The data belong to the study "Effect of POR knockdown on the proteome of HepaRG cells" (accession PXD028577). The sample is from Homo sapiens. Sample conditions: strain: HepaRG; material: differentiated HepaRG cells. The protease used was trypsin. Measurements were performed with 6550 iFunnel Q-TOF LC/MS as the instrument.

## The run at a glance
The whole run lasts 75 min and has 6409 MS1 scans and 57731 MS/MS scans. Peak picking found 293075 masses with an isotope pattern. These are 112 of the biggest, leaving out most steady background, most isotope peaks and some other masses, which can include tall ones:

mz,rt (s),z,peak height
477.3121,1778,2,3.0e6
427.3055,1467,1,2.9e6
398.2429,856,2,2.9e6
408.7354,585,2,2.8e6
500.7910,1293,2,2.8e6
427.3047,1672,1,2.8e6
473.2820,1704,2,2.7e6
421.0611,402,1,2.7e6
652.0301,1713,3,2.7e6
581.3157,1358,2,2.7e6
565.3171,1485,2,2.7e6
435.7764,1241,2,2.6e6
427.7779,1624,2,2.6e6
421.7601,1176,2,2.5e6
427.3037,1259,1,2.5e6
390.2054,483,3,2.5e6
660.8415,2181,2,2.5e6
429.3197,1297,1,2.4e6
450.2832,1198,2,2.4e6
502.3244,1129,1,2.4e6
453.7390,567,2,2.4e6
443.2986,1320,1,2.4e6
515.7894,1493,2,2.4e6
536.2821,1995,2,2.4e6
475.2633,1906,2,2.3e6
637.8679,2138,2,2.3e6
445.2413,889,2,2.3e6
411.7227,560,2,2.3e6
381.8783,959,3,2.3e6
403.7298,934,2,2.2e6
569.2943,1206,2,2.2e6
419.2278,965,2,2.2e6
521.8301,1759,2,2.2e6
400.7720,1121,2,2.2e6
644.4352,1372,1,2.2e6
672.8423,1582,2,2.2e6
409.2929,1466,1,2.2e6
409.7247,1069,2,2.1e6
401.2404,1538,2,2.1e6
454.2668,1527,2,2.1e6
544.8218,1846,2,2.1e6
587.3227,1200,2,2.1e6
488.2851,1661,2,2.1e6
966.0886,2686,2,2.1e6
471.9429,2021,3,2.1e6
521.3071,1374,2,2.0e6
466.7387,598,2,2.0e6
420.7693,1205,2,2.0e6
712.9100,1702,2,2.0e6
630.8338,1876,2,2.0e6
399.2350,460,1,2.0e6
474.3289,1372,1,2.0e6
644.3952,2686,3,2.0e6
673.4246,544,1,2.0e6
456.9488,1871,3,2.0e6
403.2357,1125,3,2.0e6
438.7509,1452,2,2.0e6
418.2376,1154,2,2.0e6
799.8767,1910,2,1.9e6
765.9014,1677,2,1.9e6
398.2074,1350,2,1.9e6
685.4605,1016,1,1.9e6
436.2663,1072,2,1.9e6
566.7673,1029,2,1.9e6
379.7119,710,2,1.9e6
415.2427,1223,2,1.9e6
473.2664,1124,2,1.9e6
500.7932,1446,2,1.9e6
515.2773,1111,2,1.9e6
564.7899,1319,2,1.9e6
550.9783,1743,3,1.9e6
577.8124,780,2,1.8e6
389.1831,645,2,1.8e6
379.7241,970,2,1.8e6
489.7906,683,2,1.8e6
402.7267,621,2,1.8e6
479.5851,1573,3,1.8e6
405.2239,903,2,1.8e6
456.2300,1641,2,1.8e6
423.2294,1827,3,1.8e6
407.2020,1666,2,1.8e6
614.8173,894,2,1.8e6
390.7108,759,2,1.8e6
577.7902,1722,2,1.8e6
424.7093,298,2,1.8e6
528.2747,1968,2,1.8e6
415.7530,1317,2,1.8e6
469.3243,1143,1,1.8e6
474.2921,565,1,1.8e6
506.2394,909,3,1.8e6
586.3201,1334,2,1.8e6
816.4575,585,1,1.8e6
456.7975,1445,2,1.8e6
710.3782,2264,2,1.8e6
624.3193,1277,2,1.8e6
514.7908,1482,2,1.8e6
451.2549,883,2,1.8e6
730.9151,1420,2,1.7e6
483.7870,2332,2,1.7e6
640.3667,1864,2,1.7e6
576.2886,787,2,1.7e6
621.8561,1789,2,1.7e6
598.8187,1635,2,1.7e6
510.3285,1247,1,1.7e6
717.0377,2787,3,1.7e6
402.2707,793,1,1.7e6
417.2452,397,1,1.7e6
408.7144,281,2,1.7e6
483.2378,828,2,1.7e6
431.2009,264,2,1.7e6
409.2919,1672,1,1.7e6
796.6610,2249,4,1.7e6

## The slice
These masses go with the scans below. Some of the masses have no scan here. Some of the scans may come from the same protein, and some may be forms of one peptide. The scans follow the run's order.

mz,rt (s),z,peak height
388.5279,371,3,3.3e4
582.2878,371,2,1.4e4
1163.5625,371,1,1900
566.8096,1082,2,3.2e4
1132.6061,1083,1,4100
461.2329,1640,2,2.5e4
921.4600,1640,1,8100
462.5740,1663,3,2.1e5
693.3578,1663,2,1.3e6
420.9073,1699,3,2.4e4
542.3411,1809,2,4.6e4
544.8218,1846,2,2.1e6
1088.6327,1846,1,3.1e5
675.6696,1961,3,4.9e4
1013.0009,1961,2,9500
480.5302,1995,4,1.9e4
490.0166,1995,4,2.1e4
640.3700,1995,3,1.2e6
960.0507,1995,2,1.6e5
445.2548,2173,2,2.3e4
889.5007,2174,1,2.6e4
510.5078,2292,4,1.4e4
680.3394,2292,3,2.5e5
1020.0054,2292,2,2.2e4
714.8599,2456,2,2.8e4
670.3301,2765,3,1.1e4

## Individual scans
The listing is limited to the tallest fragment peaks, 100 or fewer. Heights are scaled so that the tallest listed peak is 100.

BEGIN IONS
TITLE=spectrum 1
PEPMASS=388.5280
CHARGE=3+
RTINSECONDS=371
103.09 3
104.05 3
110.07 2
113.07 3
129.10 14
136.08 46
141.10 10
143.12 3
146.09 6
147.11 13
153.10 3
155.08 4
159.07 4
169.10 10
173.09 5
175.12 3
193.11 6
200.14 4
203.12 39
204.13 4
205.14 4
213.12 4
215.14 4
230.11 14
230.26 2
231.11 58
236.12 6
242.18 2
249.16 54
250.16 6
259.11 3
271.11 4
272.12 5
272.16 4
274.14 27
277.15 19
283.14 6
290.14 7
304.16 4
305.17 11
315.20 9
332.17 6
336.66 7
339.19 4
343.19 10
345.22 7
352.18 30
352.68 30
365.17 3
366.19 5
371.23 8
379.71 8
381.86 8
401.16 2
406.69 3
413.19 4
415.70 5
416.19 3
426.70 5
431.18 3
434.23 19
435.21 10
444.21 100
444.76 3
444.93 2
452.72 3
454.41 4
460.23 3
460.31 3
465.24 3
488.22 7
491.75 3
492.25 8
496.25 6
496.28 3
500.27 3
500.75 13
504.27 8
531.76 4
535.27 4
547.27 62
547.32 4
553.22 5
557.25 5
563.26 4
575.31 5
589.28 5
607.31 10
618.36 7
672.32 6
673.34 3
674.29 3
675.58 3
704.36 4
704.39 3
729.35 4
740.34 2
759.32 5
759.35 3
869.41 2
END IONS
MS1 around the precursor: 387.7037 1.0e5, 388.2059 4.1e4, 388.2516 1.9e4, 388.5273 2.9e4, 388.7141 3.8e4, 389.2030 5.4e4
Peak annotations: 147.11: y(1) +K; 535.27: y(5); 672.32: y(6) +H; 336.66: y(6)(2+); 729.35: y(7) +G; 365.17: y(7)(2+); 415.70: y(8)(2+) +T; 444.21: y(9)(2+) +G; 500.75: y(10)(2+) +I; 277.15: b(2) +YI; 492.25: b(5) +GTG; 129.10: y(1)-H2O; 406.69: y(8)-H2O(2+); 869.41: y(9)-H2O; 435.21: y(9)-H2O(2+); 491.75: y(10)-H2O(2+); 249.16: a(2); 272.16: internal IGT; 110.07: immonium H; 136.08: immonium Y
Putative peptide: YIGTGHADTTK (firm, 99%)

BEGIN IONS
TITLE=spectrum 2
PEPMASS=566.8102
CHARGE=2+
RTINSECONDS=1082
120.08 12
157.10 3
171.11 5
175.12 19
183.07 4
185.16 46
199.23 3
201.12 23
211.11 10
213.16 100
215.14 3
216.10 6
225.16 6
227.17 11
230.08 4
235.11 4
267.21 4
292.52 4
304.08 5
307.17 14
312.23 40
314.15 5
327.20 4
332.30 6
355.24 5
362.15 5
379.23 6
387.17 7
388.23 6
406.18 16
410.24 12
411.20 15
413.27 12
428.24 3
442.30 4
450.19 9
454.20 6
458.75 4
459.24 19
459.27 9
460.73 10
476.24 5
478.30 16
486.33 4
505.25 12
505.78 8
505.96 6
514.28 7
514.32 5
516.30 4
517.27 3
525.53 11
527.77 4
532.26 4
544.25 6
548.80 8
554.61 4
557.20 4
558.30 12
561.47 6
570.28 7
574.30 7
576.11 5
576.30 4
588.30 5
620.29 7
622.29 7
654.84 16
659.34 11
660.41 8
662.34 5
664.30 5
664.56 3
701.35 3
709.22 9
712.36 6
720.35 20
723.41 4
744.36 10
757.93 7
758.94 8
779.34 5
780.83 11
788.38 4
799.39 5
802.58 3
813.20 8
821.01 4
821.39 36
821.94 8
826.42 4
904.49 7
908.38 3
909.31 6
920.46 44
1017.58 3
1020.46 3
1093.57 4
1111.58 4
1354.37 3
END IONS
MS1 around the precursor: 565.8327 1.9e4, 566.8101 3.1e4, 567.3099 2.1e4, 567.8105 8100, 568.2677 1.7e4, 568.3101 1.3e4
Peak annotations: 175.12: y(1) +R; 406.18: y(3) +C(+57.02)A; 505.25: y(4) +V; 720.35: y(6) +TN; 821.39: y(7) +T; 411.20: y(7)(2+); 920.46: y(8) +V; 460.73: y(8)(2+); 517.27: y(9)(2+) +L; 213.16: b(2) +VL; 312.23: b(3) +V; 413.27: b(4) +T; 514.32: b(5) +T; 185.16: a(2); 486.33: a(5); 558.30: parent-NH3(2+); 201.12: internal VT; 216.10: internal TN
Putative peptide: VLVTTNVC(+57.02)AR (firm, 99%)

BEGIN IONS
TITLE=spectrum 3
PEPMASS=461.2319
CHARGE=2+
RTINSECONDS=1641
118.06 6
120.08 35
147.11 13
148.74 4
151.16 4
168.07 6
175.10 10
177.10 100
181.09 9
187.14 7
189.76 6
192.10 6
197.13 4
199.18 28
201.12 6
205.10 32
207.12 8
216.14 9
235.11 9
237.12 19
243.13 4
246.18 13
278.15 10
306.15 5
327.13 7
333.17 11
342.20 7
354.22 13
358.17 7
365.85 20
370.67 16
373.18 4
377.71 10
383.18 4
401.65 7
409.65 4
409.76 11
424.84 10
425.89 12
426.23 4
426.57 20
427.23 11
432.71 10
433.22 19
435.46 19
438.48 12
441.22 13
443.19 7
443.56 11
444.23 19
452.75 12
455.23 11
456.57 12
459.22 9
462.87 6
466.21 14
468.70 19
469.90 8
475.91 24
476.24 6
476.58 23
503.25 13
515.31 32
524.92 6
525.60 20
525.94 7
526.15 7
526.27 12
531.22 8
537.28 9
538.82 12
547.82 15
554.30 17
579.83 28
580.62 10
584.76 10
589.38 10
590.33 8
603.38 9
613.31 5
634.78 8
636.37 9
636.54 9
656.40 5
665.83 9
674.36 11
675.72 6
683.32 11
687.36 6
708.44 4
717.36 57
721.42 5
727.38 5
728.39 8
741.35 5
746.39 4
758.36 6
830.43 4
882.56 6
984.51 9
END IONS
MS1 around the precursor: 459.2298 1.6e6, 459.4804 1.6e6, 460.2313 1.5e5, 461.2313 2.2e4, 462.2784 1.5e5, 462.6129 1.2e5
Peak annotations: 147.11: y(1) +K; 278.15: y(2) +M; 554.30: y(4) +YI; 717.36: y(5) +Y; 432.71: y(6)(2+) +F; 205.10: b(2) +GF; 531.22: b(4) +YY; 537.28: y(4)-NH3; 177.10: a(2); 120.08: immonium F
Putative peptide: GFYYIMK (firm, 99%)

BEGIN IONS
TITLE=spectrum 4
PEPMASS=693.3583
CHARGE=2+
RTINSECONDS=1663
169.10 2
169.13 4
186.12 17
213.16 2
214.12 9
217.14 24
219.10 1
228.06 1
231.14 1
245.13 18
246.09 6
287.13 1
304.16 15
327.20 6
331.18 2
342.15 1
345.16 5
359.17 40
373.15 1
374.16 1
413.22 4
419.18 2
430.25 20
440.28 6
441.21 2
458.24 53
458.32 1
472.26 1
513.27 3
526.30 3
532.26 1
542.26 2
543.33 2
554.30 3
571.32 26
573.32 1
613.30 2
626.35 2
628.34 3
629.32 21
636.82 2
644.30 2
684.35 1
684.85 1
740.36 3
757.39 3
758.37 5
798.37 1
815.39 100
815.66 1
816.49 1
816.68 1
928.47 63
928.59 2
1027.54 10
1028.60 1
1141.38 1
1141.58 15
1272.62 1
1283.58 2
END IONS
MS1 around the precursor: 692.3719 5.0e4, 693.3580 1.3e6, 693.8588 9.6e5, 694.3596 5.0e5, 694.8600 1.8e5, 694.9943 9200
Peak annotations: 304.16: y(2) +ER; 419.18: y(3) +D; 532.26: y(4) +I; 629.32: y(5) +P; 758.37: y(6) +E; 815.39: y(7) +G; 928.47: y(8) +I; 1027.54: y(9) +V; 1141.58: y(10) +N; 1272.62: y(11) +M; 636.82: y(11)(2+); 245.13: b(2) +IM; 359.17: b(3) +N; 458.24: b(4) +V; 571.32: b(5) +I; 628.34: b(6) +G; 757.39: b(7) +E; 287.13: y(2)-NH3; 342.15: b(3)-NH3; 441.21: b(4)-NH3; 554.30: b(5)-NH3; 740.36: b(7)-NH3; 217.14: a(2); 331.18: a(3); 430.25: a(4); 543.33: a(5); 684.35: parent-H2O(2+); 684.85: parent-NH3(2+); 186.12: internal NV-CO; 213.16: internal VI; 214.12: internal NV; 246.09: internal MN; 327.20: internal NVI; 345.16: internal MNV
Putative peptide: IMNVIGEPIDER (firm, 99%)

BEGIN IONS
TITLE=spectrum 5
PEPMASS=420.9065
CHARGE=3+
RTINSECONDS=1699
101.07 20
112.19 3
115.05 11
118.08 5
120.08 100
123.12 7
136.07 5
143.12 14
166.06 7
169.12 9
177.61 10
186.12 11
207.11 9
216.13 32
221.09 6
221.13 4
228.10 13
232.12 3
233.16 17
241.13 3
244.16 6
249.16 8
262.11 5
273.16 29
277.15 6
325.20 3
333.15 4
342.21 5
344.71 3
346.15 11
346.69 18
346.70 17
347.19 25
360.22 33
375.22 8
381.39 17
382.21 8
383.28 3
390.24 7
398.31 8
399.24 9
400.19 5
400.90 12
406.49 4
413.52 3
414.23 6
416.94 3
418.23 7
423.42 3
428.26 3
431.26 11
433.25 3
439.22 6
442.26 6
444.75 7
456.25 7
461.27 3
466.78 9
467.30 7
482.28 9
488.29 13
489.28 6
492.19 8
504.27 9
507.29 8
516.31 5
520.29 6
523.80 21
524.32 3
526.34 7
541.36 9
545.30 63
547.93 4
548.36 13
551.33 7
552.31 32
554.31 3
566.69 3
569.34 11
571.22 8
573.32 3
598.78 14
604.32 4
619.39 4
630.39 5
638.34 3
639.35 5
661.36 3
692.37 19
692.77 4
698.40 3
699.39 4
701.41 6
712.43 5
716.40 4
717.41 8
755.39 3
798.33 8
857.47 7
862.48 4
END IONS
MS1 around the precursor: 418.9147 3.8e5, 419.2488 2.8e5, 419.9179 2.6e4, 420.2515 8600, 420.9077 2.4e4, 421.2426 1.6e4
Peak annotations: 360.22: y(4); 431.26: y(5) +A; 216.13: y(5)(2+); 488.29: y(6) +G; 545.30: y(7) +G; 273.16: y(7)(2+); 692.37: y(8) +F; 346.69: y(8)(2+); 862.48: y(10) +GL; 115.05: b(2) +GG; 399.24: b(4) +K(+43.01)I; 456.25: b(5) +G; 569.34: b(6) +L; 716.40: b(7) +F; 186.12: y(2)-H2O; 414.23: y(5)-NH3; 382.21: b(4)-NH3; 439.22: b(5)-NH3; 551.33: b(6)-H2O; 552.31: b(6)-NH3; 698.40: b(7)-H2O; 699.39: b(7)-NH3; 520.29: b(12)-H2O(2+); 120.08: immonium F
Putative peptide: GGK(+43.01)IGLFGGAGVGK (fair, 75%); else (+43.01)-GGKIGLFGGAGVGK (speculative, 10%)
Too few site-determining ions to place the modification firmly.

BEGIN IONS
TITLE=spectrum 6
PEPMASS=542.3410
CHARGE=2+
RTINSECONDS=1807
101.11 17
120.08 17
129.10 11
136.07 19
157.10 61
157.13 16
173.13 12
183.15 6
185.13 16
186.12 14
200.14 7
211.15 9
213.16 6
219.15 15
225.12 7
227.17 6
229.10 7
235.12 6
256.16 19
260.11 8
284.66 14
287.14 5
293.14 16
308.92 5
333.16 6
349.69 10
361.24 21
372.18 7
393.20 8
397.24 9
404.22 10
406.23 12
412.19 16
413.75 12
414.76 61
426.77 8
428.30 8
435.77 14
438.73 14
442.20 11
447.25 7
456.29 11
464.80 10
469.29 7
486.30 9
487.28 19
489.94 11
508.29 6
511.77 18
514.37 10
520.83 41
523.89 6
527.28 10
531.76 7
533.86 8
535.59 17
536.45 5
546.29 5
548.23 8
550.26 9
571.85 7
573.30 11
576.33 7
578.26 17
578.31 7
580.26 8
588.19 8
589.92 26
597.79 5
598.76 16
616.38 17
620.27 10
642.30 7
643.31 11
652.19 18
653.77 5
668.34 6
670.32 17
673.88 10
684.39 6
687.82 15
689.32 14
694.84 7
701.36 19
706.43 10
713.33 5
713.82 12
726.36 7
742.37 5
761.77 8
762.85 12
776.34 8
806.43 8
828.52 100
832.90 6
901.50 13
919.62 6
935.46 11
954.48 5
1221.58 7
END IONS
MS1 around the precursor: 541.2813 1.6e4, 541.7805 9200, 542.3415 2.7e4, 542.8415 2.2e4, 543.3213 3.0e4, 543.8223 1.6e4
Peak annotations: 361.24: y(3) +TIK; 828.52: y(7); 414.76: y(7)(2+); 157.10: b(1) +(+43.01)-L; 256.16: b(2) +V; 469.29: b(8)(2+); 129.10: a(1); 101.11: immonium K
Putative peptide: (+43.01)-LVPLKETIK (fair, 75%); else another sequence or form (speculative, 25%)

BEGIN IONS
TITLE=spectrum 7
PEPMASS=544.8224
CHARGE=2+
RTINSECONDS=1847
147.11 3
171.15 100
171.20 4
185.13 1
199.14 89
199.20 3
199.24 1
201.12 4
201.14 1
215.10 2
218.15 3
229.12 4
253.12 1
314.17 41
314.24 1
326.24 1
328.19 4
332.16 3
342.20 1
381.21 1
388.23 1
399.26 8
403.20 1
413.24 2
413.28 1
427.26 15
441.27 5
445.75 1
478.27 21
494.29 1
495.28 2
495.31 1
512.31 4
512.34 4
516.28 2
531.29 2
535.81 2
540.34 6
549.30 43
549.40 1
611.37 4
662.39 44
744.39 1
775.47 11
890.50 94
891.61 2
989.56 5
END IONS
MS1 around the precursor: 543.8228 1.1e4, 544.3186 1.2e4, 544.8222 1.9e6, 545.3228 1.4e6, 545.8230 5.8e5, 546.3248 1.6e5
Peak annotations: 147.11: y(1) +K; 218.15: y(2) +A; 381.21: y(3) +Y; 478.27: y(4) +P; 549.30: y(5) +A; 662.39: y(6) +L; 775.47: y(7) +L; 890.50: y(8) +D; 445.75: y(8)(2+); 989.56: y(9) +V; 495.28: y(9)(2+); 199.14: b(2) +VV; 314.17: b(3) +D; 427.26: b(4) +L; 540.34: b(5) +L; 611.37: b(6) +A; 201.12: y(2)-NH3; 171.15: a(2); 399.26: a(4); 512.34: a(5); 535.81: parent-H2O(2+); 185.13: internal LA; 215.10: internal VD; 229.12: internal DL; 328.19: internal VDL; 332.16: internal APY; 342.20: internal DLL; 403.20: internal APYA; 413.24: internal DLLA; 441.27: internal VDLL
Putative peptide: VVDLLAPYAK (firm, 99%)

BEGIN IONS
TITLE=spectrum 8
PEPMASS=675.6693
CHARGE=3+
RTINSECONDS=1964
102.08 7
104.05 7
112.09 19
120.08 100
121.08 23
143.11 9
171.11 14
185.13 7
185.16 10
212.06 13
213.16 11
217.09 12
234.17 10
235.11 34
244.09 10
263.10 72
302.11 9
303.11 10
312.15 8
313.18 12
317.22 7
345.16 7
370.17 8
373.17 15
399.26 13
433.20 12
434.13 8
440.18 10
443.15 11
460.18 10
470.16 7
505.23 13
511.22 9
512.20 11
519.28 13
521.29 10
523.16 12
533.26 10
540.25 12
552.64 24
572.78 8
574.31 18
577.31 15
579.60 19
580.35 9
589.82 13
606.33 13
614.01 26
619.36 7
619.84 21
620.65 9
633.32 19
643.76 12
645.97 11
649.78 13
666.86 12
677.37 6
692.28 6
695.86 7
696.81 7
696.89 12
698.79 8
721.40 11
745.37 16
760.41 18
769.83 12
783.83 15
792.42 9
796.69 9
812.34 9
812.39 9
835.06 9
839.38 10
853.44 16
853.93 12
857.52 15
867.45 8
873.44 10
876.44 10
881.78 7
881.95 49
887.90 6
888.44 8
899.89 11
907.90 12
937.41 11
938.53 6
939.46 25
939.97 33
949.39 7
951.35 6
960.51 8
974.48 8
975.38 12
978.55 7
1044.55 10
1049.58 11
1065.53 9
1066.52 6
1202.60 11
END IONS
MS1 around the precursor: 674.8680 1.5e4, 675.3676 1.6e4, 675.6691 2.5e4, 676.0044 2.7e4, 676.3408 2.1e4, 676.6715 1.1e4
Peak annotations: 792.42: y(6); 1065.53: y(9) +SGE; 533.26: y(9)(2+); 589.82: y(10)(2+) +I; 760.41: y(13)(2+) +EVL; 853.44: y(15)(2+) +GE; 881.95: y(16)(2+) +G; 939.46: y(17)(2+) +D; 263.10: b(2) +FD; 939.97: b(17)(2+); 960.51: y(8)-H2O; 873.44: y(16)-NH3(2+); 302.11: b(3)-H2O; 235.11: a(2); 244.09: internal GGE; 112.09: immonium R-NH3; 120.08: immonium F; 121.08: immonium F 13C
Putative peptide: FDGGEEVLISGEFNDLRK (good, 90%)

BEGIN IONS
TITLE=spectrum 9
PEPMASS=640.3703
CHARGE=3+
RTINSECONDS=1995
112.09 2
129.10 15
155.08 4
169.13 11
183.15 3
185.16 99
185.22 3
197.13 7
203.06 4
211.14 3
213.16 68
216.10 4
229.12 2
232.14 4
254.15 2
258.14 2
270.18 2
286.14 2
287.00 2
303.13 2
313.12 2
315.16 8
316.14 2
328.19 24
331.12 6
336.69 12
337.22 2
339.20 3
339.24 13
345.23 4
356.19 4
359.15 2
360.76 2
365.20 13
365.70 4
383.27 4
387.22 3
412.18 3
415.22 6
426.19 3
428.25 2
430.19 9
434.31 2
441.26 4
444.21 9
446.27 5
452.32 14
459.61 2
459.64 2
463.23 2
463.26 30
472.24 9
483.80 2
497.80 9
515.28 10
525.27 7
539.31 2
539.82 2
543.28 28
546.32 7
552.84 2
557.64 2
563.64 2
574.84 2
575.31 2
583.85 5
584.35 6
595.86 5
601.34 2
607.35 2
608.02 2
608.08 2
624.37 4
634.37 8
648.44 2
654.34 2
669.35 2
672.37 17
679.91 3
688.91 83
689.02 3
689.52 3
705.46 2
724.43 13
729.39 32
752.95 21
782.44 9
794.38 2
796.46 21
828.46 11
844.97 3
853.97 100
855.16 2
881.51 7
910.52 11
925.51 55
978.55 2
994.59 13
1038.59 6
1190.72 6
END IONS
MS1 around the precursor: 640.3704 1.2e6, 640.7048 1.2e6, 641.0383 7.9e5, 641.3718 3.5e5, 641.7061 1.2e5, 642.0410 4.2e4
Peak annotations: 232.14: y(2) +GR; 345.23: y(3) +L; 446.27: y(4) +T; 575.31: y(5) +E; 672.37: y(6) +P; 336.69: y(6)(2+); 729.39: y(7) +G; 365.20: y(7)(2+); 828.46: y(8) +V; 925.51: y(9) +P; 463.26: y(9)(2+); 1038.59: y(10) +I; 583.85: y(11)(2+) +K; 688.91: y(13)(2+) +PI; 724.43: y(14)(2+) +A; 752.95: y(15)(2+) +G; 796.46: y(16)(2+) +S; 853.97: y(17)(2+) +D; 910.52: y(18)(2+) +L; 607.35: y(18)(3+); 213.16: b(2) +VL; 328.19: b(3) +D; 415.22: b(4) +S; 472.24: b(5) +G; 543.28: b(6) +A; 881.51: b(9) +PIK; 441.26: b(9)(2+); 994.59: b(10) +I; 497.80: b(10)(2+); 546.32: b(11)(2+) +P; 1190.72: b(12) +V; 595.86: b(12)(2+); 624.37: b(13)(2+) +G; 356.19: y(7)-H2O(2+); 574.84: y(11)-H2O(2+); 679.91: y(13)-H2O(2+); 844.97: y(17)-H2O(2+); 525.27: b(6)-H2O; 185.16: a(2); 515.28: a(6); 634.37: parent-H2O(3+); 155.08: internal GP; 169.13: internal PV-CO; 183.15: internal PI-CO; 197.13: internal PV; 203.06: internal DS; 211.14: internal PI; 216.10: internal SGA; 254.15: internal PVG; 331.12: internal DSGA; 339.24: internal PIK; 452.32: internal PIKI; 648.44: internal PIKIPV; 112.09: immonium R-NH3; 584.35: y(11)(2+) 13C
Putative peptide: VLDSGAPIKIPVGPETLGR (firm, 99%)

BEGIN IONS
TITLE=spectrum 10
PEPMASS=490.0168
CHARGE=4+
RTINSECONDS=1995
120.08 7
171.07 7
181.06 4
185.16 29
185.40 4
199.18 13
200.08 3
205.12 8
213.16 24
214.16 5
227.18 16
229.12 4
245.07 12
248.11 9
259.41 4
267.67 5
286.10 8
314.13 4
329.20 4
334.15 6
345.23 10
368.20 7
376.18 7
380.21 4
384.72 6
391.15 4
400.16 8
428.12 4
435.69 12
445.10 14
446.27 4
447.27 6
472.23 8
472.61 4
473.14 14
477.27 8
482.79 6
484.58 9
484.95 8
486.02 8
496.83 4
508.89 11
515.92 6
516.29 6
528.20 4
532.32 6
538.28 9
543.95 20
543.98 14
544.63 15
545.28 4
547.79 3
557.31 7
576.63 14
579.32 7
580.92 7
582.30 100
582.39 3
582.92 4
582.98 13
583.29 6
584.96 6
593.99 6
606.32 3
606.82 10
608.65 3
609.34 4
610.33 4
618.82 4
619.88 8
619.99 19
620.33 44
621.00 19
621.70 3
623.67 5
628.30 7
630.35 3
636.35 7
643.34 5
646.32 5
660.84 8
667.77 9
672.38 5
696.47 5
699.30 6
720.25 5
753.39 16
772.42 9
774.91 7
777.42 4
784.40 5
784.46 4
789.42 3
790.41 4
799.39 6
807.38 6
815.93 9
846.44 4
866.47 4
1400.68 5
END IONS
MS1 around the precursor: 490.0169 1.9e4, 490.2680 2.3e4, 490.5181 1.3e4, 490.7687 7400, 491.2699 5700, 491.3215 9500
Peak annotations: nothing assigned
Putative peptide: none found

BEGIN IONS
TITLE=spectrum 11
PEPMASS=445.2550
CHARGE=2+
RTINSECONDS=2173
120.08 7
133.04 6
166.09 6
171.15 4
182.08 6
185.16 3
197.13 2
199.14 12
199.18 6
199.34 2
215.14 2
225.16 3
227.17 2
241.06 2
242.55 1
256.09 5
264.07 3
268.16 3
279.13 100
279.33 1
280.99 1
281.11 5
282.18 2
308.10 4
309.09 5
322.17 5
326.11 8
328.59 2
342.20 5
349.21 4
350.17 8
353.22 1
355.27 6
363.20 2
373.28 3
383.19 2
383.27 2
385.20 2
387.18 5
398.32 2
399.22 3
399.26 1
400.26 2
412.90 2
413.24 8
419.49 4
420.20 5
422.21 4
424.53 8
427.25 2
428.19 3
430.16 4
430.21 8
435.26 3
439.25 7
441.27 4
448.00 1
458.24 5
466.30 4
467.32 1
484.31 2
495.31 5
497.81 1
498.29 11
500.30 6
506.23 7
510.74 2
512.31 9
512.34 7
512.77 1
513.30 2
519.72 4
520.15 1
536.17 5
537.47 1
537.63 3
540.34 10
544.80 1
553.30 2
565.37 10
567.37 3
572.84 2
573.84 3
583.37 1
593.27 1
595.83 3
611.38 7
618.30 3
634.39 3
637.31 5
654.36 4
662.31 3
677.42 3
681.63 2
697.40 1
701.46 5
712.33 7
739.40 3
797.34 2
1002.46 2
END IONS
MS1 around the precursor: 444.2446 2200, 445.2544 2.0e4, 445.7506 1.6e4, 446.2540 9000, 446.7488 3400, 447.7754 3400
Against scan 7, the neutral mass is about 199.13 Da lighter. The peaks in common include scan 7's b(2), b(4), b(5) and b(6). Shifted by that mass: that scan's y(3) to 182.08 (y(1) here), y(4) to 279.13 (y(2) here), y(5) to 350.17 (y(3) here).
Peak annotations: 182.08: y(1) +Y; 279.13: y(2) +P; 350.17: y(3) +A; 199.14: b(2) +VV; 427.25: b(4) +DL; 540.34: b(5) +L; 611.38: b(6) +A; 171.15: a(2); 399.26: a(4); 512.34: a(5); 282.18: internal LAP; 342.20: internal DLL; 413.24: internal DLLA; 441.27: internal VDLL
Putative peptide: VVDLLAPY (good, 95%)

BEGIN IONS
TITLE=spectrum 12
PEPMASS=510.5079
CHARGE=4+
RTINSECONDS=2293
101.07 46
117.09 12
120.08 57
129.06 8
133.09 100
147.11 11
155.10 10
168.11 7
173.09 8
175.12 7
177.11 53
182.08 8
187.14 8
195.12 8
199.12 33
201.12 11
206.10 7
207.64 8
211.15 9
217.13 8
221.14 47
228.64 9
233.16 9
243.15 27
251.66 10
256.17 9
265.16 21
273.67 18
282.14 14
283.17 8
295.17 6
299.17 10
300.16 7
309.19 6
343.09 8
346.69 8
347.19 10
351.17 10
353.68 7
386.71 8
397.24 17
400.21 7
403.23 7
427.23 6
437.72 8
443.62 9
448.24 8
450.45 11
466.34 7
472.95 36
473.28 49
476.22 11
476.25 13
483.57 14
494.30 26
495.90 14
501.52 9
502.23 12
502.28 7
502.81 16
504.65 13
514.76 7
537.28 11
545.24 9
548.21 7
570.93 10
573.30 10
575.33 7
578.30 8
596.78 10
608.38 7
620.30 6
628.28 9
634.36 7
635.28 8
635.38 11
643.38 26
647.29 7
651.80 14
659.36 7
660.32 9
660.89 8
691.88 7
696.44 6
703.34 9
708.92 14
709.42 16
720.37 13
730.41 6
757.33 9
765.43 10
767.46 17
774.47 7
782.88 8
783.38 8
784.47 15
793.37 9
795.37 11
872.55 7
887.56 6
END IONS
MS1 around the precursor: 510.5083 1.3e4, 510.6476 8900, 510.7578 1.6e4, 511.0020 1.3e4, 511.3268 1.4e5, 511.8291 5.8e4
Peak annotations: 147.11: y(1) +K; 351.17: y(3) +M(+15.99)G; 545.24: y(5) +GH; 793.37: y(7) +FT; 660.32: y(12)(2+); 476.25: b(4); 573.30: b(5) +P; 720.37: b(6) +F; 628.28: y(6)-H2O; 437.72: y(8)-H2O(2+); 502.23: y(9)-H2O(2+); 651.80: y(12)-NH3(2+); 243.15: b(2)-H2O; 703.34: b(6)-NH3; 233.16: a(2); 101.07: immonium Q; 120.08: immonium F
Putative peptide: FLSQPFQVAEVFTGHM(+15.99)GK (good, 90%)

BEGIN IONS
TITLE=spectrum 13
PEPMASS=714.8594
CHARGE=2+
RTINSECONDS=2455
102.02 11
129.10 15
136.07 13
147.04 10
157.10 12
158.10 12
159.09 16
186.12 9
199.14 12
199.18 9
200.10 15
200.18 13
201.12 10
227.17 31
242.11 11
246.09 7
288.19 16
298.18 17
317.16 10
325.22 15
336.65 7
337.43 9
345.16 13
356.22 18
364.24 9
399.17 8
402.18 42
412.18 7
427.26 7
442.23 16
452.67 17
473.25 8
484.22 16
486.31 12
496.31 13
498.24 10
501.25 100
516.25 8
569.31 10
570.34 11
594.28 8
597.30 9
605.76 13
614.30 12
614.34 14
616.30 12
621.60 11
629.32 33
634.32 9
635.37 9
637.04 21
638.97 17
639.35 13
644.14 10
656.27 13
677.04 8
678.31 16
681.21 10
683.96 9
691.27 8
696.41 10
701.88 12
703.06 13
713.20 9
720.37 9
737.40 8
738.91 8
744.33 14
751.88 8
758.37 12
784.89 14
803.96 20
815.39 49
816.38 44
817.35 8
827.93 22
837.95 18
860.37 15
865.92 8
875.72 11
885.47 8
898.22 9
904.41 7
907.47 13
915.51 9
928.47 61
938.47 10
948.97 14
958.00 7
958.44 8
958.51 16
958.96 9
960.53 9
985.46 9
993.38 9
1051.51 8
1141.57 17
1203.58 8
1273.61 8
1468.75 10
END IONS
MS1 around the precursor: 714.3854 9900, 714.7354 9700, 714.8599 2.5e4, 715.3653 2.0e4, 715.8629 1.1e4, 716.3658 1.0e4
Compared with scan 4, the neutral mass is about 43.00 Da heavier. Shared peaks include scan 4's y(5), y(6), y(7), y(8) and y(10). Moved by the same mass: that scan's b(3) to 402.18, b(4) to 501.25, b(5) to 614.34.
Peak annotations: 629.32: y(5); 758.37: y(6) +E; 815.39: y(7) +G; 928.47: y(8) +I; 1141.57: y(10) +NV; 157.10: b(1) +(+43.01)-I; 402.18: b(3) +MN; 501.25: b(4) +V; 614.34: b(5) +I; 484.22: b(4)-NH3; 597.30: b(5)-NH3; 473.25: a(4); 345.16: internal MNV
Putative peptide: (+43.01)-IMNVIGEPIDER (good, 90%)

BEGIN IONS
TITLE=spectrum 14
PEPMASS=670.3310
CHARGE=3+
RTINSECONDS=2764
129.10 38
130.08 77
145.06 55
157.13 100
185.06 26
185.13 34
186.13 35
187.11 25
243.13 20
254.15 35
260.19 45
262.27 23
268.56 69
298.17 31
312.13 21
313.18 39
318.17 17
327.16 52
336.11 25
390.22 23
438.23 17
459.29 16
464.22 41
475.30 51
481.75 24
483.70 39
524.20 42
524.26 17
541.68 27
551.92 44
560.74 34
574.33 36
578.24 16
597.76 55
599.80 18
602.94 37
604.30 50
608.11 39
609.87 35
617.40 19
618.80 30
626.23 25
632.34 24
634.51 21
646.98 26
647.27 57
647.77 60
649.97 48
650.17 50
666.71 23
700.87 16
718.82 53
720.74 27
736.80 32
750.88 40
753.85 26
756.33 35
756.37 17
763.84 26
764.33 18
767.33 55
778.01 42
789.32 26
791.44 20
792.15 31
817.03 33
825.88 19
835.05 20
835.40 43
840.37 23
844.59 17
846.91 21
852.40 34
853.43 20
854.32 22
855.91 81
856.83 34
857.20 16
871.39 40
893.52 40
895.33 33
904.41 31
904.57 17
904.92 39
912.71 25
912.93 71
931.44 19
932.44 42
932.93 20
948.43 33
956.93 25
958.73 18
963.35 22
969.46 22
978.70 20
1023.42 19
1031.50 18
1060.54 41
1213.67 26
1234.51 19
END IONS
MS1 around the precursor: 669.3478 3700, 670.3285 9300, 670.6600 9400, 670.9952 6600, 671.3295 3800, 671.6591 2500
Peak annotations: 260.19: y(2) +LK; 459.29: y(4) +QA; 1213.67: y(11); 763.84: y(13)(2+) +C(+57.02)D(+37.96); 855.91: y(15)(2+) +AL; 912.93: y(16)(2+) +N; 969.46: y(17)(2+) +L; 185.13: b(2) +AL; 130.08: y(1)-NH3; 846.91: y(15)-H2O(2+); 904.41: y(16)-NH3(2+); 157.13: a(2)
Putative peptide: ALNALC(+57.02)DGLIDELNQALK plus a potassium ion in place of a proton (+37.956 Da), site not determined (speculative, 25%); else another sequence or form (fair, 75%)

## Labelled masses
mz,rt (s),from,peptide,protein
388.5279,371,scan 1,YIGTGHADTTK,SF3B5
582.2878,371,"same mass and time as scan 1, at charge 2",YIGTGHADTTK,SF3B5
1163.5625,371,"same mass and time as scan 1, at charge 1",YIGTGHADTTK,SF3B5
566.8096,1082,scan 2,VLVTTNVC(+57.02)AR,DDX19A (or a close relative)
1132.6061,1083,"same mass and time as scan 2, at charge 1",VLVTTNVC(+57.02)AR,DDX19A (or a close relative)
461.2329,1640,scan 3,GFYYIMK,ACADL
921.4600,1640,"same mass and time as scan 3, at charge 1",GFYYIMK,ACADL
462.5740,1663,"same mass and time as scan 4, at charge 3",IMNVIGEPIDER,ATP5F1B
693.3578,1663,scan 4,IMNVIGEPIDER,ATP5F1B
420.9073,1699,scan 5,GGK(+43.01)IGLFGGAGVGK (site uncertain),ATP5F1B
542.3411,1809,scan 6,(+43.01)-LVPLKETIK (uncertain),"ATP5F1B, if the peptide is right"
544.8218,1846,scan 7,VVDLLAPYAK,ATP5F1B
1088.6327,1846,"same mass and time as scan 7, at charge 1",VVDLLAPYAK,ATP5F1B
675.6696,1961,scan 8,FDGGEEVLISGEFNDLRK,DECR1
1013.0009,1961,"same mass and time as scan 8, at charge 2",FDGGEEVLISGEFNDLRK,DECR1
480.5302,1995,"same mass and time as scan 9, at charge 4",VLDSGAPIKIPVGPETLGR,ATP5F1B
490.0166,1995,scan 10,not assigned,-
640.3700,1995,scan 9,VLDSGAPIKIPVGPETLGR,ATP5F1B
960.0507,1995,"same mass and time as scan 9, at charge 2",VLDSGAPIKIPVGPETLGR,ATP5F1B
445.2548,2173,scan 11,VVDLLAPY,ATP5F1B
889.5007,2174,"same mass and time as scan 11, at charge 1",VVDLLAPY,ATP5F1B
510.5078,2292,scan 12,FLSQPFQVAEVFTGHM(+15.99)GK,ATP5F1B
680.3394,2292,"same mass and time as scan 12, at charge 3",FLSQPFQVAEVFTGHM(+15.99)GK,ATP5F1B
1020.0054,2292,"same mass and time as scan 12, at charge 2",FLSQPFQVAEVFTGHM(+15.99)GK,ATP5F1B
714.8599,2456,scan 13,(+43.01)-IMNVIGEPIDER,ATP5F1B
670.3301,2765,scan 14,ALNALC(+57.02)DGLIDELNQALK with a potassium ion in place of a proton (+37.956 Da) (unlocalised) (only a guess),"ECHS1, if the peptide is right"

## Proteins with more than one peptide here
- Scans 4, 5, 7, 9, 11, 12 and 13: 6 peptides of ATP synthase F(1) complex subunit beta, mitochondrial (ATP5F1B, P06576). These scans cover residues 125-155, 189-212 and 463-480 of its 529 residues. Scan 6 may belong here too.